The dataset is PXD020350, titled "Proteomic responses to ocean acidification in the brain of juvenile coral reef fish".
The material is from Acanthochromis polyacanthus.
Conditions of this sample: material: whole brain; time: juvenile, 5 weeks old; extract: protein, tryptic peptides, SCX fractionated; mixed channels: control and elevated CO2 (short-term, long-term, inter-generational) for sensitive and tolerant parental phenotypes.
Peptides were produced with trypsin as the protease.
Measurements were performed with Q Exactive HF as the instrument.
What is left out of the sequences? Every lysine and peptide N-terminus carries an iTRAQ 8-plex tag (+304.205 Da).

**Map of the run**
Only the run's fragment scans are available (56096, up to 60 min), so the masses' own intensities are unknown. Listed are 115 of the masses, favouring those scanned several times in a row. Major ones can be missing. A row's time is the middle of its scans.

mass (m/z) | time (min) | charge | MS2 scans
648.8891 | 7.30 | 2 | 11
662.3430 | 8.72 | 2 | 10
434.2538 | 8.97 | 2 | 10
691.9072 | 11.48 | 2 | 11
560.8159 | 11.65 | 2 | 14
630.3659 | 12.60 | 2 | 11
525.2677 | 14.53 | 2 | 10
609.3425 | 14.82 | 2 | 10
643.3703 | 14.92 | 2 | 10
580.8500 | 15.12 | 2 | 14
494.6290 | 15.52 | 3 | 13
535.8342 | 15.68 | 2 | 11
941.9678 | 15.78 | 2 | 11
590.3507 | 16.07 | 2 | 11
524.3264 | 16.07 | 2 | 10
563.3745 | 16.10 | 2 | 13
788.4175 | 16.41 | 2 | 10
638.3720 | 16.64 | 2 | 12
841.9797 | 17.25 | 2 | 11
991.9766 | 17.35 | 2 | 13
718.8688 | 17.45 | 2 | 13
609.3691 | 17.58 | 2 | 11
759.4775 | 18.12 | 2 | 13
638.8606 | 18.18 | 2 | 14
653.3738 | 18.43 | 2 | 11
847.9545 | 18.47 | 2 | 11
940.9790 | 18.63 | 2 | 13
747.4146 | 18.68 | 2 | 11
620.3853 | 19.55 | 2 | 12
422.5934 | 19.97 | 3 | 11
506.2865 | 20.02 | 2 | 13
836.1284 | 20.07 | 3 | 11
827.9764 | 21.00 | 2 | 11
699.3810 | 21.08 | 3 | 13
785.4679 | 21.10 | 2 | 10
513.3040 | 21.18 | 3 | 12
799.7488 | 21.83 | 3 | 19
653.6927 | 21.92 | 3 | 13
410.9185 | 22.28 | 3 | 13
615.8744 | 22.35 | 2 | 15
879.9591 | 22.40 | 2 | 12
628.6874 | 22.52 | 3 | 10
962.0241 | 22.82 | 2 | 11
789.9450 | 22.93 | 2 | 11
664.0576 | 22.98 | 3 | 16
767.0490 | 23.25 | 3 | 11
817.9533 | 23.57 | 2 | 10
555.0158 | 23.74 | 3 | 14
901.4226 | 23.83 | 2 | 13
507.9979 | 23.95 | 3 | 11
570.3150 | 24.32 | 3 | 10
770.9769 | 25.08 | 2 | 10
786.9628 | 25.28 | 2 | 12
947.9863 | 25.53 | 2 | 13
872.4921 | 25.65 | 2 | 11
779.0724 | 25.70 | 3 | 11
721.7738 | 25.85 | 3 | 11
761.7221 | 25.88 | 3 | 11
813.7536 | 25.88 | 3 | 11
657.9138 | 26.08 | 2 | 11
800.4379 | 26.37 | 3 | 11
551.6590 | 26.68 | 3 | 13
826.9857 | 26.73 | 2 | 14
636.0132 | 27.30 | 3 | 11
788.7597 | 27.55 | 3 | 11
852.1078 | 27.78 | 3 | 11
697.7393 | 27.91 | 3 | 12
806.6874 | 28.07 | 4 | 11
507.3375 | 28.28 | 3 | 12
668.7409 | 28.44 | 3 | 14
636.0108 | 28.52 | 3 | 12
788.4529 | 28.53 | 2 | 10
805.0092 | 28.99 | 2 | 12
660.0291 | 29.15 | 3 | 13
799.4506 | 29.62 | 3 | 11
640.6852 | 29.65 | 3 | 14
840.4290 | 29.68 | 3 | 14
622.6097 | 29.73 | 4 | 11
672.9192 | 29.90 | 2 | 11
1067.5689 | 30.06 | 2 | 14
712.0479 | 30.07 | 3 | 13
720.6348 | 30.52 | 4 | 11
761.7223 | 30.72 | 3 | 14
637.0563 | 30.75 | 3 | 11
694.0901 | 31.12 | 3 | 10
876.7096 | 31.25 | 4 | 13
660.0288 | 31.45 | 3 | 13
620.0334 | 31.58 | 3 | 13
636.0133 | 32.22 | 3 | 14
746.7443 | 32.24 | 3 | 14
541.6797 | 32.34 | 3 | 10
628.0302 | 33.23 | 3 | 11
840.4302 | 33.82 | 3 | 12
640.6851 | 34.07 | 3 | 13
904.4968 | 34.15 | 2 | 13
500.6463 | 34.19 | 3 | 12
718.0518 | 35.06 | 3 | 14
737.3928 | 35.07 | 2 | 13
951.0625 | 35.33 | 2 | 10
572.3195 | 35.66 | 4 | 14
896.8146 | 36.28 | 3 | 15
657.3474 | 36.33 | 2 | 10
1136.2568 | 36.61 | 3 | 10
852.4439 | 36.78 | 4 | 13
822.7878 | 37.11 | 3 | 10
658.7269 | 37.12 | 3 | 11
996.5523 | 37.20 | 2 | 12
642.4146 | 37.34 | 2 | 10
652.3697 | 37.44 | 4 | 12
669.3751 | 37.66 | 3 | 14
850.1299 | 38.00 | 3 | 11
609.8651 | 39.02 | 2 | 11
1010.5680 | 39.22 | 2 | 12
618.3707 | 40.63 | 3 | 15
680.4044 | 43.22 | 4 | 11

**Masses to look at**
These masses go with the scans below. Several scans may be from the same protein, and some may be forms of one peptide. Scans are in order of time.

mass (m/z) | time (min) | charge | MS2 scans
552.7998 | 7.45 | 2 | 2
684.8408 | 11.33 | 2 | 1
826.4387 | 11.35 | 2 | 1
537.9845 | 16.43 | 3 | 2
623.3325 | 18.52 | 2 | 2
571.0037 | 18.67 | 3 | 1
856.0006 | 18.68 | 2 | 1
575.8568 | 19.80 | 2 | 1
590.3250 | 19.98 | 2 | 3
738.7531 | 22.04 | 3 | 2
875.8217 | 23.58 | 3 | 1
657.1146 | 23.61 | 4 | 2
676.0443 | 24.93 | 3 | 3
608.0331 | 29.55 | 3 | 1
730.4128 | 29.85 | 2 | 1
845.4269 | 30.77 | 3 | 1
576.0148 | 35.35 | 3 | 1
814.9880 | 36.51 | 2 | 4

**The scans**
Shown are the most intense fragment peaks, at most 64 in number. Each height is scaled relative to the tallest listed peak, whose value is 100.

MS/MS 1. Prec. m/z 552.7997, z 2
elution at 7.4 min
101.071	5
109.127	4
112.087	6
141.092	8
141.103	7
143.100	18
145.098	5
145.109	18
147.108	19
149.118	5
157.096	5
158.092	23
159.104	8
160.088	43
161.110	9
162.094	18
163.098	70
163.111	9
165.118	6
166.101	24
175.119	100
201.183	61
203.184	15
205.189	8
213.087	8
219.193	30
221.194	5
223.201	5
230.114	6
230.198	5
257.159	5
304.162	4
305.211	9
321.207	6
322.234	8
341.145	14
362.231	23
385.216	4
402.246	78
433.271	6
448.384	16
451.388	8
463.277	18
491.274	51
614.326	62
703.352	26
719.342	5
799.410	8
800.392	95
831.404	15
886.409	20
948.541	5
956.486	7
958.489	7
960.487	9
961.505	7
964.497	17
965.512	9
Assignments: y1 (175.119) | y3 (402.246) | y5 (614.326) | b1 (362.231) | b2 (491.274) | b4 (703.352) | b5 (831.404) | y1-17 (158.092) | y2-17 (257.159) | y3-17 (385.216) | a2 (463.277) | int. PDQ (341.145) | Imm-Q (101.071) | Imm-R-17 (112.087) | whole tag (305.211)
Sequence: GEPDQVR (confidence 0.95)

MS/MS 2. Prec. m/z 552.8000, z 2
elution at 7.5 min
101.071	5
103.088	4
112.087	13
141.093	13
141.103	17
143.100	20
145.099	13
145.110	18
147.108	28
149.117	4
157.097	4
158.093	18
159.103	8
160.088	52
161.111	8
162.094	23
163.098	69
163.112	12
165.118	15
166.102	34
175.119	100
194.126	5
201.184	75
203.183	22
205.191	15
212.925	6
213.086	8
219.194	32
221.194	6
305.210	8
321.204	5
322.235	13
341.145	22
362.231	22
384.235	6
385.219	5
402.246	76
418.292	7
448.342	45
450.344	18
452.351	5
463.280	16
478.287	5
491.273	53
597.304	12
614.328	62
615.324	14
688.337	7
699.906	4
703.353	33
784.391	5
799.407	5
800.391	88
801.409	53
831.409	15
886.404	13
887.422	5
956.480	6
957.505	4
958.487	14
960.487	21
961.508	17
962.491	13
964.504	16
The same precursor as scan 1 and at about the same time. Shared peaks include that scan's b1, b2, b4, b5, y1, y3 and y5.
Assignments: y1 (175.119) | y3 (402.246) | y5 (614.328) | b1 (362.231) | b2 (491.273) | b4 (703.353) | b5 (831.409) | y1-17 (158.093) | y3-18 (384.235) | y3-17 (385.219) | y5-17 (597.304) | a2 (463.280) | int. PDQ (341.145) | Imm-Q (101.071) | Imm-R-17 (112.087) | whole tag (305.210)
Sequence: GEPDQVR (confidence 0.95)

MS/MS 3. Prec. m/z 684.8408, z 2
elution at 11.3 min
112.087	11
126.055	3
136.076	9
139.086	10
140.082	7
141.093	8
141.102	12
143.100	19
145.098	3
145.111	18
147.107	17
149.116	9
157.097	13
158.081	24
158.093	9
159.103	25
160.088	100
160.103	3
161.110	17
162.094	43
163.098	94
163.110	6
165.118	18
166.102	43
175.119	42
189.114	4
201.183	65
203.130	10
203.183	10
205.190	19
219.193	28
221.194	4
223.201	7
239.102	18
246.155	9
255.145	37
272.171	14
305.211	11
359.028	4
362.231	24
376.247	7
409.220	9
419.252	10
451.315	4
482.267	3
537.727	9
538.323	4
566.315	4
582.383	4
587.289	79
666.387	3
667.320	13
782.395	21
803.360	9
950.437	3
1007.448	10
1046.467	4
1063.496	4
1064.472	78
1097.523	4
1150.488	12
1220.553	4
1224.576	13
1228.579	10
Assignments: y1 (175.119) | y2 (272.171) | y7 (587.289) | y9 (803.360) | y10 (950.437) | y11 (1007.448) | b1 (362.231) | b2 (419.252) | b3 (566.315) | b5 (782.395) | b10 (1097.523) | y1-17 (158.093) | y2-17 (255.145) | a3 (538.323) | Imm-R-17 (112.087) | whole tag (305.211)
Sequence: GGFTDGGGGSPR (confidence 0.99)

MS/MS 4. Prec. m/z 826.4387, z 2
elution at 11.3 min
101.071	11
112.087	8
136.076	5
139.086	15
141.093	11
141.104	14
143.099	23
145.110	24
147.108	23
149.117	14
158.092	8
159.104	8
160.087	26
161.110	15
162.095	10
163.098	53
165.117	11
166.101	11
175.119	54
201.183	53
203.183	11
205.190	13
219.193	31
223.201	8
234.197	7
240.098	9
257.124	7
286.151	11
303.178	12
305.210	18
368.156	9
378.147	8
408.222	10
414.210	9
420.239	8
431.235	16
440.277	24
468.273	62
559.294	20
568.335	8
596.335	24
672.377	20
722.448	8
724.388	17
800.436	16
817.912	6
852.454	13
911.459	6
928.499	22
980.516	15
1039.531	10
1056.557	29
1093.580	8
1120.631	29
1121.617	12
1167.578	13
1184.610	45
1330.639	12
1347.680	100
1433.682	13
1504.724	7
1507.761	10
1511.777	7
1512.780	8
Assignments: y1 (175.119) | y2 (303.178) | y3 (431.235) | y4 (559.294) | y5 (672.377) | y6 (800.436) | y7 (928.499) | y8 (1056.557) | y9 (1184.610) | b1 (468.273) | b2 (596.335) | b3 (724.388) | b4 (852.454) | b5 (980.516) | b6 (1093.580) | y1-17 (158.092) | y2-17 (286.151) | y3-17 (414.210) | y7-17 (911.459) | y8-17 (1039.531) | y9-17 (1167.578) | a1 (440.277) | a2 (568.335) | int. QQ (257.124) | Imm-Q (101.071) | Imm-R-17 (112.087) | Imm-Y (136.076) | whole tag (305.210)
Sequence: YQQQQLQQQR (confidence 0.90)

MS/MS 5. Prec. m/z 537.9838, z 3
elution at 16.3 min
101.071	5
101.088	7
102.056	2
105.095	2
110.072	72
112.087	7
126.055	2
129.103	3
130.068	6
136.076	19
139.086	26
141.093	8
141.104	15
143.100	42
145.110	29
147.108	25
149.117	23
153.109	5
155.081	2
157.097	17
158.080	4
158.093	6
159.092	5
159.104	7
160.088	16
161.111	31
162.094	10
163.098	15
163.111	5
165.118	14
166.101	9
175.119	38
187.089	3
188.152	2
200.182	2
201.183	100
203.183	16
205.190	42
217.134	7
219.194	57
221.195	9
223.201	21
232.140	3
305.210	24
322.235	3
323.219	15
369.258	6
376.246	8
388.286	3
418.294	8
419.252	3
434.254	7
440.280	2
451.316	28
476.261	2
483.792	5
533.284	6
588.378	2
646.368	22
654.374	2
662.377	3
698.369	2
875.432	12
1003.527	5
Assignments: y1 (175.119) | y2 (232.140) | y4 (476.261) | y5 (533.284) | y6 (646.368) | y9 (875.432) | b1(2+) (369.258) | b4(2+) (483.792) | y1-17 (158.093) | Imm-R-17 (112.087) | whole tag (305.210)
Sequence: KGGDLGPFGR (confidence 0.90)

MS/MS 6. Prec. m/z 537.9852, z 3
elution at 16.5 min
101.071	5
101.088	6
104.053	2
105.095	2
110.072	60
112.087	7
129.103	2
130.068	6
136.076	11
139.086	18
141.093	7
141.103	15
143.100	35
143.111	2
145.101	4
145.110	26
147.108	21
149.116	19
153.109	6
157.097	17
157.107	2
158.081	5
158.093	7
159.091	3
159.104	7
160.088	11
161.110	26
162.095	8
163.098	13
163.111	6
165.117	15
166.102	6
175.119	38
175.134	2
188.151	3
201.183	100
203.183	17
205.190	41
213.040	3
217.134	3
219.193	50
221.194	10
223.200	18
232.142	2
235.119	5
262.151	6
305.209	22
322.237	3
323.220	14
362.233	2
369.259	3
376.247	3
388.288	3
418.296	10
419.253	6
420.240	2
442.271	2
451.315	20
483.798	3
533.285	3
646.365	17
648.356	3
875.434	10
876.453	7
The same precursor as scan 5 and at about the same time. The peaks in common include scan 5's b1(2+), b4(2+), y1, y2, y5, y6 and y9.
Assignments: y1 (175.119) | y2 (232.142) | y5 (533.285) | y6 (646.365) | y9 (875.434) | b1(2+) (369.259) | b4(2+) (483.798) | y1-18 (157.107) | y1-17 (158.093) | Imm-R-17 (112.087)
Sequence: KGGDLGPFGR (confidence 0.60) or KGGDREVSR (confidence 0.30)

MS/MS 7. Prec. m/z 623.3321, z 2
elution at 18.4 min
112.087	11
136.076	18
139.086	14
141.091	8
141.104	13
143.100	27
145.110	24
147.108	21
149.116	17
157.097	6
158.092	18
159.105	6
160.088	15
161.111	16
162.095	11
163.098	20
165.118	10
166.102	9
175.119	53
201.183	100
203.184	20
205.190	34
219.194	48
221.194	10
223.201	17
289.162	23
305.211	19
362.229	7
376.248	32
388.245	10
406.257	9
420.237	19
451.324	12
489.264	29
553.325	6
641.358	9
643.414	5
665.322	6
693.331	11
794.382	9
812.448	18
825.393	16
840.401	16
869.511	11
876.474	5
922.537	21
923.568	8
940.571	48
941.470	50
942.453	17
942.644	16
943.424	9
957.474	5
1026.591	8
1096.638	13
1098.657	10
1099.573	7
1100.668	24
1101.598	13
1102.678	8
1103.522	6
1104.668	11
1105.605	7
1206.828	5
Assignments: y1 (175.119) | y3 (289.162) | y6 (693.331) | y7 (840.401) | b1 (406.257) | b2 (553.325) | y1-17 (158.092) | Imm-R-17 (112.087) | whole tag (305.211)
Sequence: TFFQEGGR (confidence 0.90)

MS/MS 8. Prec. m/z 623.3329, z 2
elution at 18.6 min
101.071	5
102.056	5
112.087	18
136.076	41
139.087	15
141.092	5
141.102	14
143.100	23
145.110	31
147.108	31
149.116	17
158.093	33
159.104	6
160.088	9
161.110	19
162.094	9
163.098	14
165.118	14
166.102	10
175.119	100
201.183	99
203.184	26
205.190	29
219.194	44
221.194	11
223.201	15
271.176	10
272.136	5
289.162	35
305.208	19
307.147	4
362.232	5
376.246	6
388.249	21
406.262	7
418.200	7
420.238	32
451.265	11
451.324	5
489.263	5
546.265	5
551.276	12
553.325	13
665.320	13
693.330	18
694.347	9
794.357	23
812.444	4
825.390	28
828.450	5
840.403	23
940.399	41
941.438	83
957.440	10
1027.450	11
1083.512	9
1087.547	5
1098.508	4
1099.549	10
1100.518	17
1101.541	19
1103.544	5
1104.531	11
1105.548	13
Same precursor as scan 7 and at about the same time. The peaks in common include scan 7's b1, b2, y1, y3, y6 and y7.
Assignments: y1 (175.119) | y3 (289.162) | y4 (418.200) | y5 (546.265) | y6 (693.330) | y7 (840.403) | b1 (406.262) | b2 (553.325) | b4 (828.450) | y1-17 (158.093) | y3-17 (272.136) | Imm-Q (101.071) | Imm-E (102.056) | Imm-R-17 (112.087)
Sequence: TFFQEGGR (confidence 0.90)

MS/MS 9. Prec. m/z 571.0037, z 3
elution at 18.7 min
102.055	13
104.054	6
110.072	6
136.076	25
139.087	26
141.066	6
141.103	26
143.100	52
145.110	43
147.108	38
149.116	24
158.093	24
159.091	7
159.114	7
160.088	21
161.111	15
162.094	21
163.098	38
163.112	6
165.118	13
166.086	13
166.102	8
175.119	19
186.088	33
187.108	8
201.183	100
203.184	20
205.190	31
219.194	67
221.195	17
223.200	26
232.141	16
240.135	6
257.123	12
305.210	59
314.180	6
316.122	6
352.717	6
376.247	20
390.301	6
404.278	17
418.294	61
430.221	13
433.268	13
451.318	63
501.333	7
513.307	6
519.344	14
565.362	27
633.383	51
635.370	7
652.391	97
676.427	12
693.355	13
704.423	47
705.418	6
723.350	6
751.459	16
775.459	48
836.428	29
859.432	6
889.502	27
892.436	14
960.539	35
Assignments: y1 (451.318) | y2 (565.362) | y3 (652.391) | y4 (751.459) | b1 (418.294) | b2 (519.344) | b3 (633.383) | b4 (704.423) | b5 (775.459) | b6 (889.502) | b7 (960.539) | y3-17 (635.370) | b2-18 (501.333) | a1 (390.301) | a4 (676.427) | int. NAA (257.123) | whole tag (305.210)
Sequence: LTNAANAVSNK (confidence 0.99)

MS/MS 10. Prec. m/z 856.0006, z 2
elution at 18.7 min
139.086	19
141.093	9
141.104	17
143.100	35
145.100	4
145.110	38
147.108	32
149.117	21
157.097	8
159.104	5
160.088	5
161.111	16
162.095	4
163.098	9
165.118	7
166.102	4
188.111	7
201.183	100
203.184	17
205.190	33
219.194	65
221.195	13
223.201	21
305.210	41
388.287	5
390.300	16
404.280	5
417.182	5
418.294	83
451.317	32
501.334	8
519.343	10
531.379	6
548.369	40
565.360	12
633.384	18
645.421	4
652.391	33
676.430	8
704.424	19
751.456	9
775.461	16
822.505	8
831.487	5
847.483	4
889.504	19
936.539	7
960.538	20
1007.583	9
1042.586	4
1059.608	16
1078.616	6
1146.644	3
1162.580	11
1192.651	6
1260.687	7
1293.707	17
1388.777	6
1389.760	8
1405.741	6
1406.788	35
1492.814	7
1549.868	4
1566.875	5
The same neutral mass as scan 9, at another charge and at about the same time. The peaks in common include scan 9's b4, b5, b6, b7, y1, y2, y3 and y4.
Assignments: y1 (451.317) | y2 (565.360) | y3 (652.391) | y4 (751.456) | y5 (822.505) | y6 (936.539) | y7 (1007.583) | y8 (1078.616) | y9 (1192.651) | y10 (1293.707) | b1 (418.294) | b2 (519.343) | b3 (633.384) | b4 (704.424) | b5 (775.461) | b6 (889.504) | b7 (960.538) | b8 (1059.608) | b9 (1146.644) | b10 (1260.687) | b2-18 (501.334) | b8-17 (1042.586) | a1 (390.300) | a4 (676.430) | p-17(2+) (847.483) | whole tag (305.210)
Sequence: LTNAANAVSNK (confidence 0.99)

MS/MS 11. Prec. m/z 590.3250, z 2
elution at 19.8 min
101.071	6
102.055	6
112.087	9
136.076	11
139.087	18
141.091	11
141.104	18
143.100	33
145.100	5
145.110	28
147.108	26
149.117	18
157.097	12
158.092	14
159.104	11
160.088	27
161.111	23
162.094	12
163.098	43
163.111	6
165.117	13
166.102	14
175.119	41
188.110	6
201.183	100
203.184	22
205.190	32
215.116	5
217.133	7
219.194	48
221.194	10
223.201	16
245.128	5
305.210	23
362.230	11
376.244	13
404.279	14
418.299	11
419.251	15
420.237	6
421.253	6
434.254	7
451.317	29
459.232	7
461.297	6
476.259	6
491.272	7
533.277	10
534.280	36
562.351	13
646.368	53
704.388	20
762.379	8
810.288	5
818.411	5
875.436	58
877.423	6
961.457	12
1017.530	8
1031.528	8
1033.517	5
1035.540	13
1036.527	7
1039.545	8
Against scan 5, the neutral mass is about 432.29 Da lighter. The peaks in common include scan 5's y1, y4, y5 and y6.
Assignments: y1 (175.119) | y4 (476.259) | y5 (533.277) | y6 (646.368) | y8 (818.411) | b1 (362.230) | b2 (419.251) | b3 (534.280) | b5 (704.388) | y1-17 (158.092) | y2-17 (215.116) | y4-17 (459.232) | Imm-R-17 (112.087) | whole tag (305.210)
Sequence: GGDLGPFGR (confidence 0.99)

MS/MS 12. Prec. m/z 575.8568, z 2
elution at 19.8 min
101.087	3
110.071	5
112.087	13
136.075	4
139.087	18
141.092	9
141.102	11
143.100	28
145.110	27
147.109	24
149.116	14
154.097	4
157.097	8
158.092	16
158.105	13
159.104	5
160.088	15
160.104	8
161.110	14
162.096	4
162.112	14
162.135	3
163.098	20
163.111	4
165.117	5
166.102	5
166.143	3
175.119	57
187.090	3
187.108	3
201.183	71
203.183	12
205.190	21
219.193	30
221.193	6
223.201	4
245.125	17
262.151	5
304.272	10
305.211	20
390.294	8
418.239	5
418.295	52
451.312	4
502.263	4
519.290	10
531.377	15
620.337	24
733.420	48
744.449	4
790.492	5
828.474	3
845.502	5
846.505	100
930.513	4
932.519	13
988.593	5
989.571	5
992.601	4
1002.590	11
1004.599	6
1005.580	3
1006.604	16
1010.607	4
Assignments: y1 (175.119) | y2 (262.151) | y4 (418.239) | y5 (519.290) | y6 (620.337) | y7 (733.420) | b1 (418.295) | b2 (531.377) | b5 (790.492) | y1-17 (158.092) | y2-17 (245.125) | y5-17 (502.263) | Imm-R-17 (112.087) | whole tag (305.211)
Sequence: LLTTGVSR (confidence 0.99)

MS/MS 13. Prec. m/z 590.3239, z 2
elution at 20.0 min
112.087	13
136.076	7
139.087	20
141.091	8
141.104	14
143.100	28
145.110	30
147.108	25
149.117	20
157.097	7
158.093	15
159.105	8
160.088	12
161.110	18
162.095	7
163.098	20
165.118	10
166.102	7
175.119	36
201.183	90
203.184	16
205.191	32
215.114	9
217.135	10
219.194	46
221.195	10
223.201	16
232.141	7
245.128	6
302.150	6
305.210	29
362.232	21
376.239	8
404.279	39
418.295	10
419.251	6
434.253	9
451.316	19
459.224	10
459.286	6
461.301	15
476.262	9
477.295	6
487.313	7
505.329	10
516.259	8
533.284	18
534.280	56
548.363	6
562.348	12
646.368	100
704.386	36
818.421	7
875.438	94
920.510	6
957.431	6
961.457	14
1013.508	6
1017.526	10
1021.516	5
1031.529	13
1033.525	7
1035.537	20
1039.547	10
Same precursor as scan 11 and at about the same time. The peaks in common include that scan's b2, b3, b5, y1, y4, y5, y6 and y8.
Assignments: y1 (175.119) | y2 (232.141) | y4 (476.262) | y5 (533.284) | y6 (646.368) | y8 (818.421) | b1 (362.232) | b2 (419.251) | b3 (534.280) | b5 (704.386) | y1-17 (158.093) | y2-17 (215.114) | y5-17 (516.259) | int. GPF (302.150) | Imm-R-17 (112.087) | whole tag (305.210)
Sequence: GGDLGPFGR (confidence 0.99)

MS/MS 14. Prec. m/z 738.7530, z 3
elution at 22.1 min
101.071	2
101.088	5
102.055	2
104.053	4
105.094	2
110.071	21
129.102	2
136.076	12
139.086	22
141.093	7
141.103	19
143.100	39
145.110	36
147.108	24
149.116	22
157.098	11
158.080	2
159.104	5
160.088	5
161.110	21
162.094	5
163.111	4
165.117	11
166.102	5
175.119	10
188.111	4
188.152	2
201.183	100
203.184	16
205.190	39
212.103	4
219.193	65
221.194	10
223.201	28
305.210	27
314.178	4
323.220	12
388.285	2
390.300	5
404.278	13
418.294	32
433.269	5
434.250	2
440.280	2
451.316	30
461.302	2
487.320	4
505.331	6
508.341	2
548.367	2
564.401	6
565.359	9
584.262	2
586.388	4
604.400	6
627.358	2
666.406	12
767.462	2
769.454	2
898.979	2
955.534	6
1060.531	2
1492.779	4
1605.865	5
Assignments: none
Sequence: unassigned

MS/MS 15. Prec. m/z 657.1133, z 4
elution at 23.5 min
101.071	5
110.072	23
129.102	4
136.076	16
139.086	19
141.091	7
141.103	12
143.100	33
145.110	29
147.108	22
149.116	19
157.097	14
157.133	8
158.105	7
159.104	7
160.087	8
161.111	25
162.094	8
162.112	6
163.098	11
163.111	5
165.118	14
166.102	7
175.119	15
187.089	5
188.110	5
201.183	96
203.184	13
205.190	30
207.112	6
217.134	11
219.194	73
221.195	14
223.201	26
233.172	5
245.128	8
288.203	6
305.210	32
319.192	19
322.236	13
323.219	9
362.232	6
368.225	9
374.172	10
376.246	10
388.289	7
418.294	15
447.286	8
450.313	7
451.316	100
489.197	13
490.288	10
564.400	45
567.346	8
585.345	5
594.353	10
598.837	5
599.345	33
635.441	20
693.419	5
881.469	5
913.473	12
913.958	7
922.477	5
Assignments: y1 (451.316) | y2 (564.400) | y3 (635.441) | b1 (362.232) | b2 (490.288) | b5(2+) (599.345) | b11(2+) (922.477) | b11-18(2+) (913.473) | b11-17(2+) (913.958) | int. PFE (374.172) | int. PFED (489.197) | Imm-Q (101.071) | whole tag (305.210)
Sequence: GQM(ox)QKPFEDASFALK (confidence 0.99)

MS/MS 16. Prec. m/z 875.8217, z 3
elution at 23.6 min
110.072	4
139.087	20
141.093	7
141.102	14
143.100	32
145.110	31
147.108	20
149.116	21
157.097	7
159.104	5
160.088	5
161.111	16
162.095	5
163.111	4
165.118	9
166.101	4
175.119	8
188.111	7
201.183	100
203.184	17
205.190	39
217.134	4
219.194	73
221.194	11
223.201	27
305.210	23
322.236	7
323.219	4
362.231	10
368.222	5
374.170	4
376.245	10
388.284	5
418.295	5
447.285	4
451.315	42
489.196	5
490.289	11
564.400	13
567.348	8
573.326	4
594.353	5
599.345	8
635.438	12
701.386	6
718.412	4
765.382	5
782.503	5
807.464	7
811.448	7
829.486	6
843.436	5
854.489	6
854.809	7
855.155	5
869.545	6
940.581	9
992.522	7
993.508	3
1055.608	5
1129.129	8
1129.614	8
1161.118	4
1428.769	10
Same neutral mass as scan 15, at another charge and at about the same time. Shared peaks include that scan's b1, b2, b5(2+), y1, y2 and y3.
Assignments: y1 (451.315) | y2 (564.400) | y3 (635.438) | y4 (782.503) | y5 (869.545) | y6 (940.581) | y7 (1055.608) | y10 (1428.769) | b1 (362.231) | b2 (490.289) | b4 (765.382) | b5(2+) (599.345) | b9(2+) (843.436) | b3-64 (573.326) | b4-64 (701.386) | p-64(3+) (854.489) | whole tag (305.210)
Sequence: GQM(ox)QKPFEDASFALK (confidence 0.99)

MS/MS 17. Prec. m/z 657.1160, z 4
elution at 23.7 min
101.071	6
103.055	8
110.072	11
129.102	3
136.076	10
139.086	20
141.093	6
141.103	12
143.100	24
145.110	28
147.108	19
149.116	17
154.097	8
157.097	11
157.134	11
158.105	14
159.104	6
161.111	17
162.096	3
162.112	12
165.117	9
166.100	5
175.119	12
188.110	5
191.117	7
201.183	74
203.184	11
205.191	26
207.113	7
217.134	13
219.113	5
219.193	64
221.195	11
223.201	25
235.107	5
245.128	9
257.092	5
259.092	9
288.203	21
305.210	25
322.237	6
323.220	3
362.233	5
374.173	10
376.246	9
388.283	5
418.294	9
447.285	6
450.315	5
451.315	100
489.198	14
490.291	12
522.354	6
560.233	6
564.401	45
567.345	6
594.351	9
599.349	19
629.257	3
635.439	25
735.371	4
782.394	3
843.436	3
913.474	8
The same neutral mass as scan 16, at another charge and at about the same time. Shared peaks include that scan's b1, b2, b5(2+), b9(2+), y1, y2 and y3.
Assignments: y1 (451.315) | y2 (564.401) | y3 (635.439) | b1 (362.233) | b2 (490.291) | b5(2+) (599.349) | b9(2+) (843.436) | b11-18(2+) (913.474) | int. PFE (374.173) | int. PFED (489.198) | int. PFEDA (560.233) | Imm-Q (101.071) | whole tag (305.210)
Sequence: GQM(ox)QKPFEDASFALK (confidence 0.99)

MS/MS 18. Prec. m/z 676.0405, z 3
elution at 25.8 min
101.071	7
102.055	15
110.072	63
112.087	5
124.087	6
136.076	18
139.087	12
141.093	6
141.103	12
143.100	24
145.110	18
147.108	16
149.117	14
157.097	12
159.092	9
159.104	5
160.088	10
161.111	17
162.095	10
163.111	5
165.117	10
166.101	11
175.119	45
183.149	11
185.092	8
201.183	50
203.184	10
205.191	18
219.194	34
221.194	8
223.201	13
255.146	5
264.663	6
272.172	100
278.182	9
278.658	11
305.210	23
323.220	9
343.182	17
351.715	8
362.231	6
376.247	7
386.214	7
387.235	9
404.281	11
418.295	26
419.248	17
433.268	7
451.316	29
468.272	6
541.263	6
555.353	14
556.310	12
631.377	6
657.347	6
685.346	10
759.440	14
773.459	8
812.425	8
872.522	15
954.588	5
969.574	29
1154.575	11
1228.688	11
Assignments: y1 (175.119) | y5 (631.377) | y6 (759.440) | y7 (872.522) | y8 (969.574) | y11 (1228.688) | b1 (362.231) | b2 (419.248) | b3 (556.310) | b3(2+) (278.658) | b4 (685.346) | b4(2+) (343.182) | Imm-Q (101.071) | Imm-E (102.055) | Imm-H (110.072) | Imm-R-17 (112.087) | whole tag (305.210)
Sequence: GGHELGTTPLQELTLR (confidence 0.90) or IHFAVPSSAPTNLDPR (confidence 0.05)

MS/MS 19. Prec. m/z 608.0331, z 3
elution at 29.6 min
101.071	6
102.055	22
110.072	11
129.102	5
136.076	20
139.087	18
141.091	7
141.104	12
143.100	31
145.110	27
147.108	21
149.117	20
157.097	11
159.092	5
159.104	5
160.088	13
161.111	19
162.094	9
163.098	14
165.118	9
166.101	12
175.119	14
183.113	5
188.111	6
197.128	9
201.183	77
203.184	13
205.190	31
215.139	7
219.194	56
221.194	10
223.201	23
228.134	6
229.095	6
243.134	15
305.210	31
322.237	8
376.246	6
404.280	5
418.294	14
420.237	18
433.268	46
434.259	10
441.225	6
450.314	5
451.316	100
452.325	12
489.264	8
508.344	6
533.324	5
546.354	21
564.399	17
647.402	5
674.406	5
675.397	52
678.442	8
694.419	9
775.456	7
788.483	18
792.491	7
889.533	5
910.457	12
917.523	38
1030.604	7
Assignments: y1 (451.316) | y2 (564.399) | y3 (678.442) | y4 (792.491) | b1 (433.268) | b2 (546.354) | b3 (675.397) | b4 (788.483) | b5 (917.523) | b6 (1030.604) | y4-17 (775.456) | a3 (647.402) | a5 (889.533) | Imm-Q (101.071) | Imm-E (102.055) | whole tag (305.210)
Sequence: QLELELNNLK (confidence 0.99)

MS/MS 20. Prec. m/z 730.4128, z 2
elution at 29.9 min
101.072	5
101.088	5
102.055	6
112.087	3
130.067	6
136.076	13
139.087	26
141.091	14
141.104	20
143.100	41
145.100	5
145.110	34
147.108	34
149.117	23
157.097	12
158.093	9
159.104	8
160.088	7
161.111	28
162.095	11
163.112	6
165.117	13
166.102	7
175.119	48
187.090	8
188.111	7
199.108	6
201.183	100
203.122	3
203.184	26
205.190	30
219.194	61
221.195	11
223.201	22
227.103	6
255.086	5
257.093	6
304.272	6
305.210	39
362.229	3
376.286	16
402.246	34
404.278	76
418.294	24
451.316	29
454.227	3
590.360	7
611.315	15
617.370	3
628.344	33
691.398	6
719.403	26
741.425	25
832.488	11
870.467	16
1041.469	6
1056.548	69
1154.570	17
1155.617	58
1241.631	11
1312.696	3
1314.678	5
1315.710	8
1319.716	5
Assignments: y1 (175.119) | y4 (402.246) | y6 (628.344) | y7 (741.425) | y8 (870.467) | y9 (1056.548) | b1 (404.278) | b2 (590.360) | b3 (719.403) | b4 (832.488) | y1-17 (158.093) | y6-17 (611.315) | a1 (376.286) | int. PEGGL (454.227) | Imm-E (102.055) | Imm-R-17 (112.087) | whole tag (305.210)
Sequence: VWEIPEGGLR (confidence 0.99)

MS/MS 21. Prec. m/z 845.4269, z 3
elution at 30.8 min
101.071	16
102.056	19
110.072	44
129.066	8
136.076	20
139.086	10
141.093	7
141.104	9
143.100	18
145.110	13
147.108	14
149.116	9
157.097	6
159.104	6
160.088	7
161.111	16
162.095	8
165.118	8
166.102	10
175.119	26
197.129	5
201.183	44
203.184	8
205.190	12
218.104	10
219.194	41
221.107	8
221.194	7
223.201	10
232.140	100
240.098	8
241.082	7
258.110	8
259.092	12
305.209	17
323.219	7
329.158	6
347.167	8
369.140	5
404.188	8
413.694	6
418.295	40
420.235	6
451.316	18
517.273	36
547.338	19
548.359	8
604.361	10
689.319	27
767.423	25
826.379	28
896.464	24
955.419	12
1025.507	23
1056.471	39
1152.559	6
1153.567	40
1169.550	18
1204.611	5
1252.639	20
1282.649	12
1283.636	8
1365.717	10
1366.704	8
Assignments: none
Sequence: not identified

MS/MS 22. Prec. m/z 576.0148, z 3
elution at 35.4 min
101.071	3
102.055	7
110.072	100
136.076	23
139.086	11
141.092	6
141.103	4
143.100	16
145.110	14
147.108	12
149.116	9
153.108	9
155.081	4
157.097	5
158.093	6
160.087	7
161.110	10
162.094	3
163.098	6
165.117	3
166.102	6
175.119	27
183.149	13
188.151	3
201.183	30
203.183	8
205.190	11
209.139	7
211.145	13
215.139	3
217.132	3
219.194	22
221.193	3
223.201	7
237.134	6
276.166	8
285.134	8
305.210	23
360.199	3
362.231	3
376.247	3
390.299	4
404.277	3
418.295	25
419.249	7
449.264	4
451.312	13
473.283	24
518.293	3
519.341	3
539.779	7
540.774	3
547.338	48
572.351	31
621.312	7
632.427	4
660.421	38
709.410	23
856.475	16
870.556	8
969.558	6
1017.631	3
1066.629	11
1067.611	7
Assignments: y1 (175.119) | y3 (360.199) | y4 (473.283) | y5 (572.351) | y6 (709.410) | y7 (856.475) | y8 (969.558) | y9 (1066.629) | b1 (418.295) | b2 (547.338) | b3 (660.421) | b5 (870.556) | b6 (1017.631) | y1-17 (158.093) | a1 (390.299) | a2 (519.341) | a3 (632.427) | int. IP-28 (183.149) | int. HV-28 (209.139) | int. IP (211.145) | int. HV (237.134) | int. FH (285.134) | Imm-E (102.055) | Imm-H (110.072) | whole tag (305.210)
Sequence: IEIPLFHVLNAR (confidence 0.99)

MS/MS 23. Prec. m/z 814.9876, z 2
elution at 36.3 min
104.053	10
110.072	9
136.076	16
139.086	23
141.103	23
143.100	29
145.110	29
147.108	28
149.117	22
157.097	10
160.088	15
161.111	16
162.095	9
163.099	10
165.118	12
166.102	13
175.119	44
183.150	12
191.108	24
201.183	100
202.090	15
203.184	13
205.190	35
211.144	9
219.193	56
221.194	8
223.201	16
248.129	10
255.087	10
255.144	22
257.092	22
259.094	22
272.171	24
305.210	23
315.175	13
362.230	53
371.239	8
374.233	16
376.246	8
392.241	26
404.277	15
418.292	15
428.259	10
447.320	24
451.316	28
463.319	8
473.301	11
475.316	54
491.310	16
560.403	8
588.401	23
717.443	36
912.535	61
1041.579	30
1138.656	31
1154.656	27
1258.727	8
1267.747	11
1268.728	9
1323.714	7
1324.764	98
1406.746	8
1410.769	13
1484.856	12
Assignments: y1 (175.119) | y2 (272.171) | y3 (371.239) | y8 (912.535) | y9 (1041.579) | y10 (1154.656) | y11 (1267.747) | b1 (362.230) | b2 (475.316) | b3 (588.401) | b4 (717.443) | b9 (1258.727) | y2-17 (255.144) | a2 (447.320) | a3 (560.403) | Imm-M (104.053) | whole tag (305.210)
Sequence: GLIEPISMIVPR (confidence 0.99)

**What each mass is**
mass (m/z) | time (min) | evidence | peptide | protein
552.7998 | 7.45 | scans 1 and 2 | GEPDQVR | Peptidyl-prolyl cis-trans isomerase (A0A3Q1ELB2)
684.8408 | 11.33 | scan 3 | GGFTDGGGGSPR | Tetratricopeptide repeat protein 9A (A0A3Q1FCV9)
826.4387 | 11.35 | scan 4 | YQQQQLQQQR | Tetratricopeptide repeat protein 9A (A0A3Q1FCV9)
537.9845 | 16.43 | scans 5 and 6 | KGGDLGPFGR | Peptidyl-prolyl cis-trans isomerase (A0A3Q1ELB2)
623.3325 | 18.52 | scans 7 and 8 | TFFQEGGR | Vesicular inhibitory amino acid transporter (A0A3Q1GJ50)
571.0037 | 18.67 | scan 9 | LTNAANAVSNK | Vesicular inhibitory amino acid transporter (A0A3Q1GJ50)
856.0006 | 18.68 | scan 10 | LTNAANAVSNK | Vesicular inhibitory amino acid transporter (A0A3Q1GJ50)
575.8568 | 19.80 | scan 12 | LLTTGVSR | Coronin (A0A3Q1FNE5)
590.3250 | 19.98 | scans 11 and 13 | GGDLGPFGR | Peptidyl-prolyl cis-trans isomerase (A0A3Q1ELB2)
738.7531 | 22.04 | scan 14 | not assigned | -
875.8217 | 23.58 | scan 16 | GQM(ox)QKPFEDASFALK | Peptidyl-prolyl cis-trans isomerase (A0A3Q1ELB2)
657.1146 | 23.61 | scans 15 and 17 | GQM(ox)QKPFEDASFALK | Peptidyl-prolyl cis-trans isomerase (A0A3Q1ELB2)
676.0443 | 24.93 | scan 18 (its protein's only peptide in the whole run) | GGHELGTTPLQELTLR | ADP-ribosylation factor guanine nucleotide-exchange factor 1 (brefeldin A-inhibited) (A0A3Q1GFE8) (rests on one peptide)
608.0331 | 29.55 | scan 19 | QLELELNNLK | Coronin (A0A3Q1FNE5)
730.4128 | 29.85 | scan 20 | VWEIPEGGLR | Coronin (A0A3Q1FNE5)
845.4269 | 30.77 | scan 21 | not assigned | -
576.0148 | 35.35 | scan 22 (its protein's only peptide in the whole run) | IEIPLFHVLNAR | Ankyrin repeat domain 13 family, member D (A0A3Q1G6G5) (rests on one peptide)
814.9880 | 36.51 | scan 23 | GLIEPISMIVPR | Coronin (A0A3Q1FNE5)

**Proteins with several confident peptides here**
- Scans 1, 2, 5, 11, 13, 15, 16 and 17: 4 peptides of Peptidyl-prolyl cis-trans isomerase (A0A3Q1ELB2). These scans cover residues 43-49 and 111-135 of its 156 residues. Scan 6 may belong here too.
- Scans 3 and 4: 2 peptides of Tetratricopeptide repeat protein 9A (A0A3Q1FCV9). These scans cover residues 17-28 and 50-59 of its 249 residues.
- Scans 7, 8, 9 and 10: 2 peptides of Vesicular inhibitory amino acid transporter (A0A3Q1GJ50). These scans cover residues 13-23 and 409-416 of its 526 residues.
- Scans 12, 19, 20 and 23: 4 peptides of Coronin (A0A3Q1FNE5). These scans cover residues 50-59, 173-180, 284-295 and 401-410 of its 417 residues.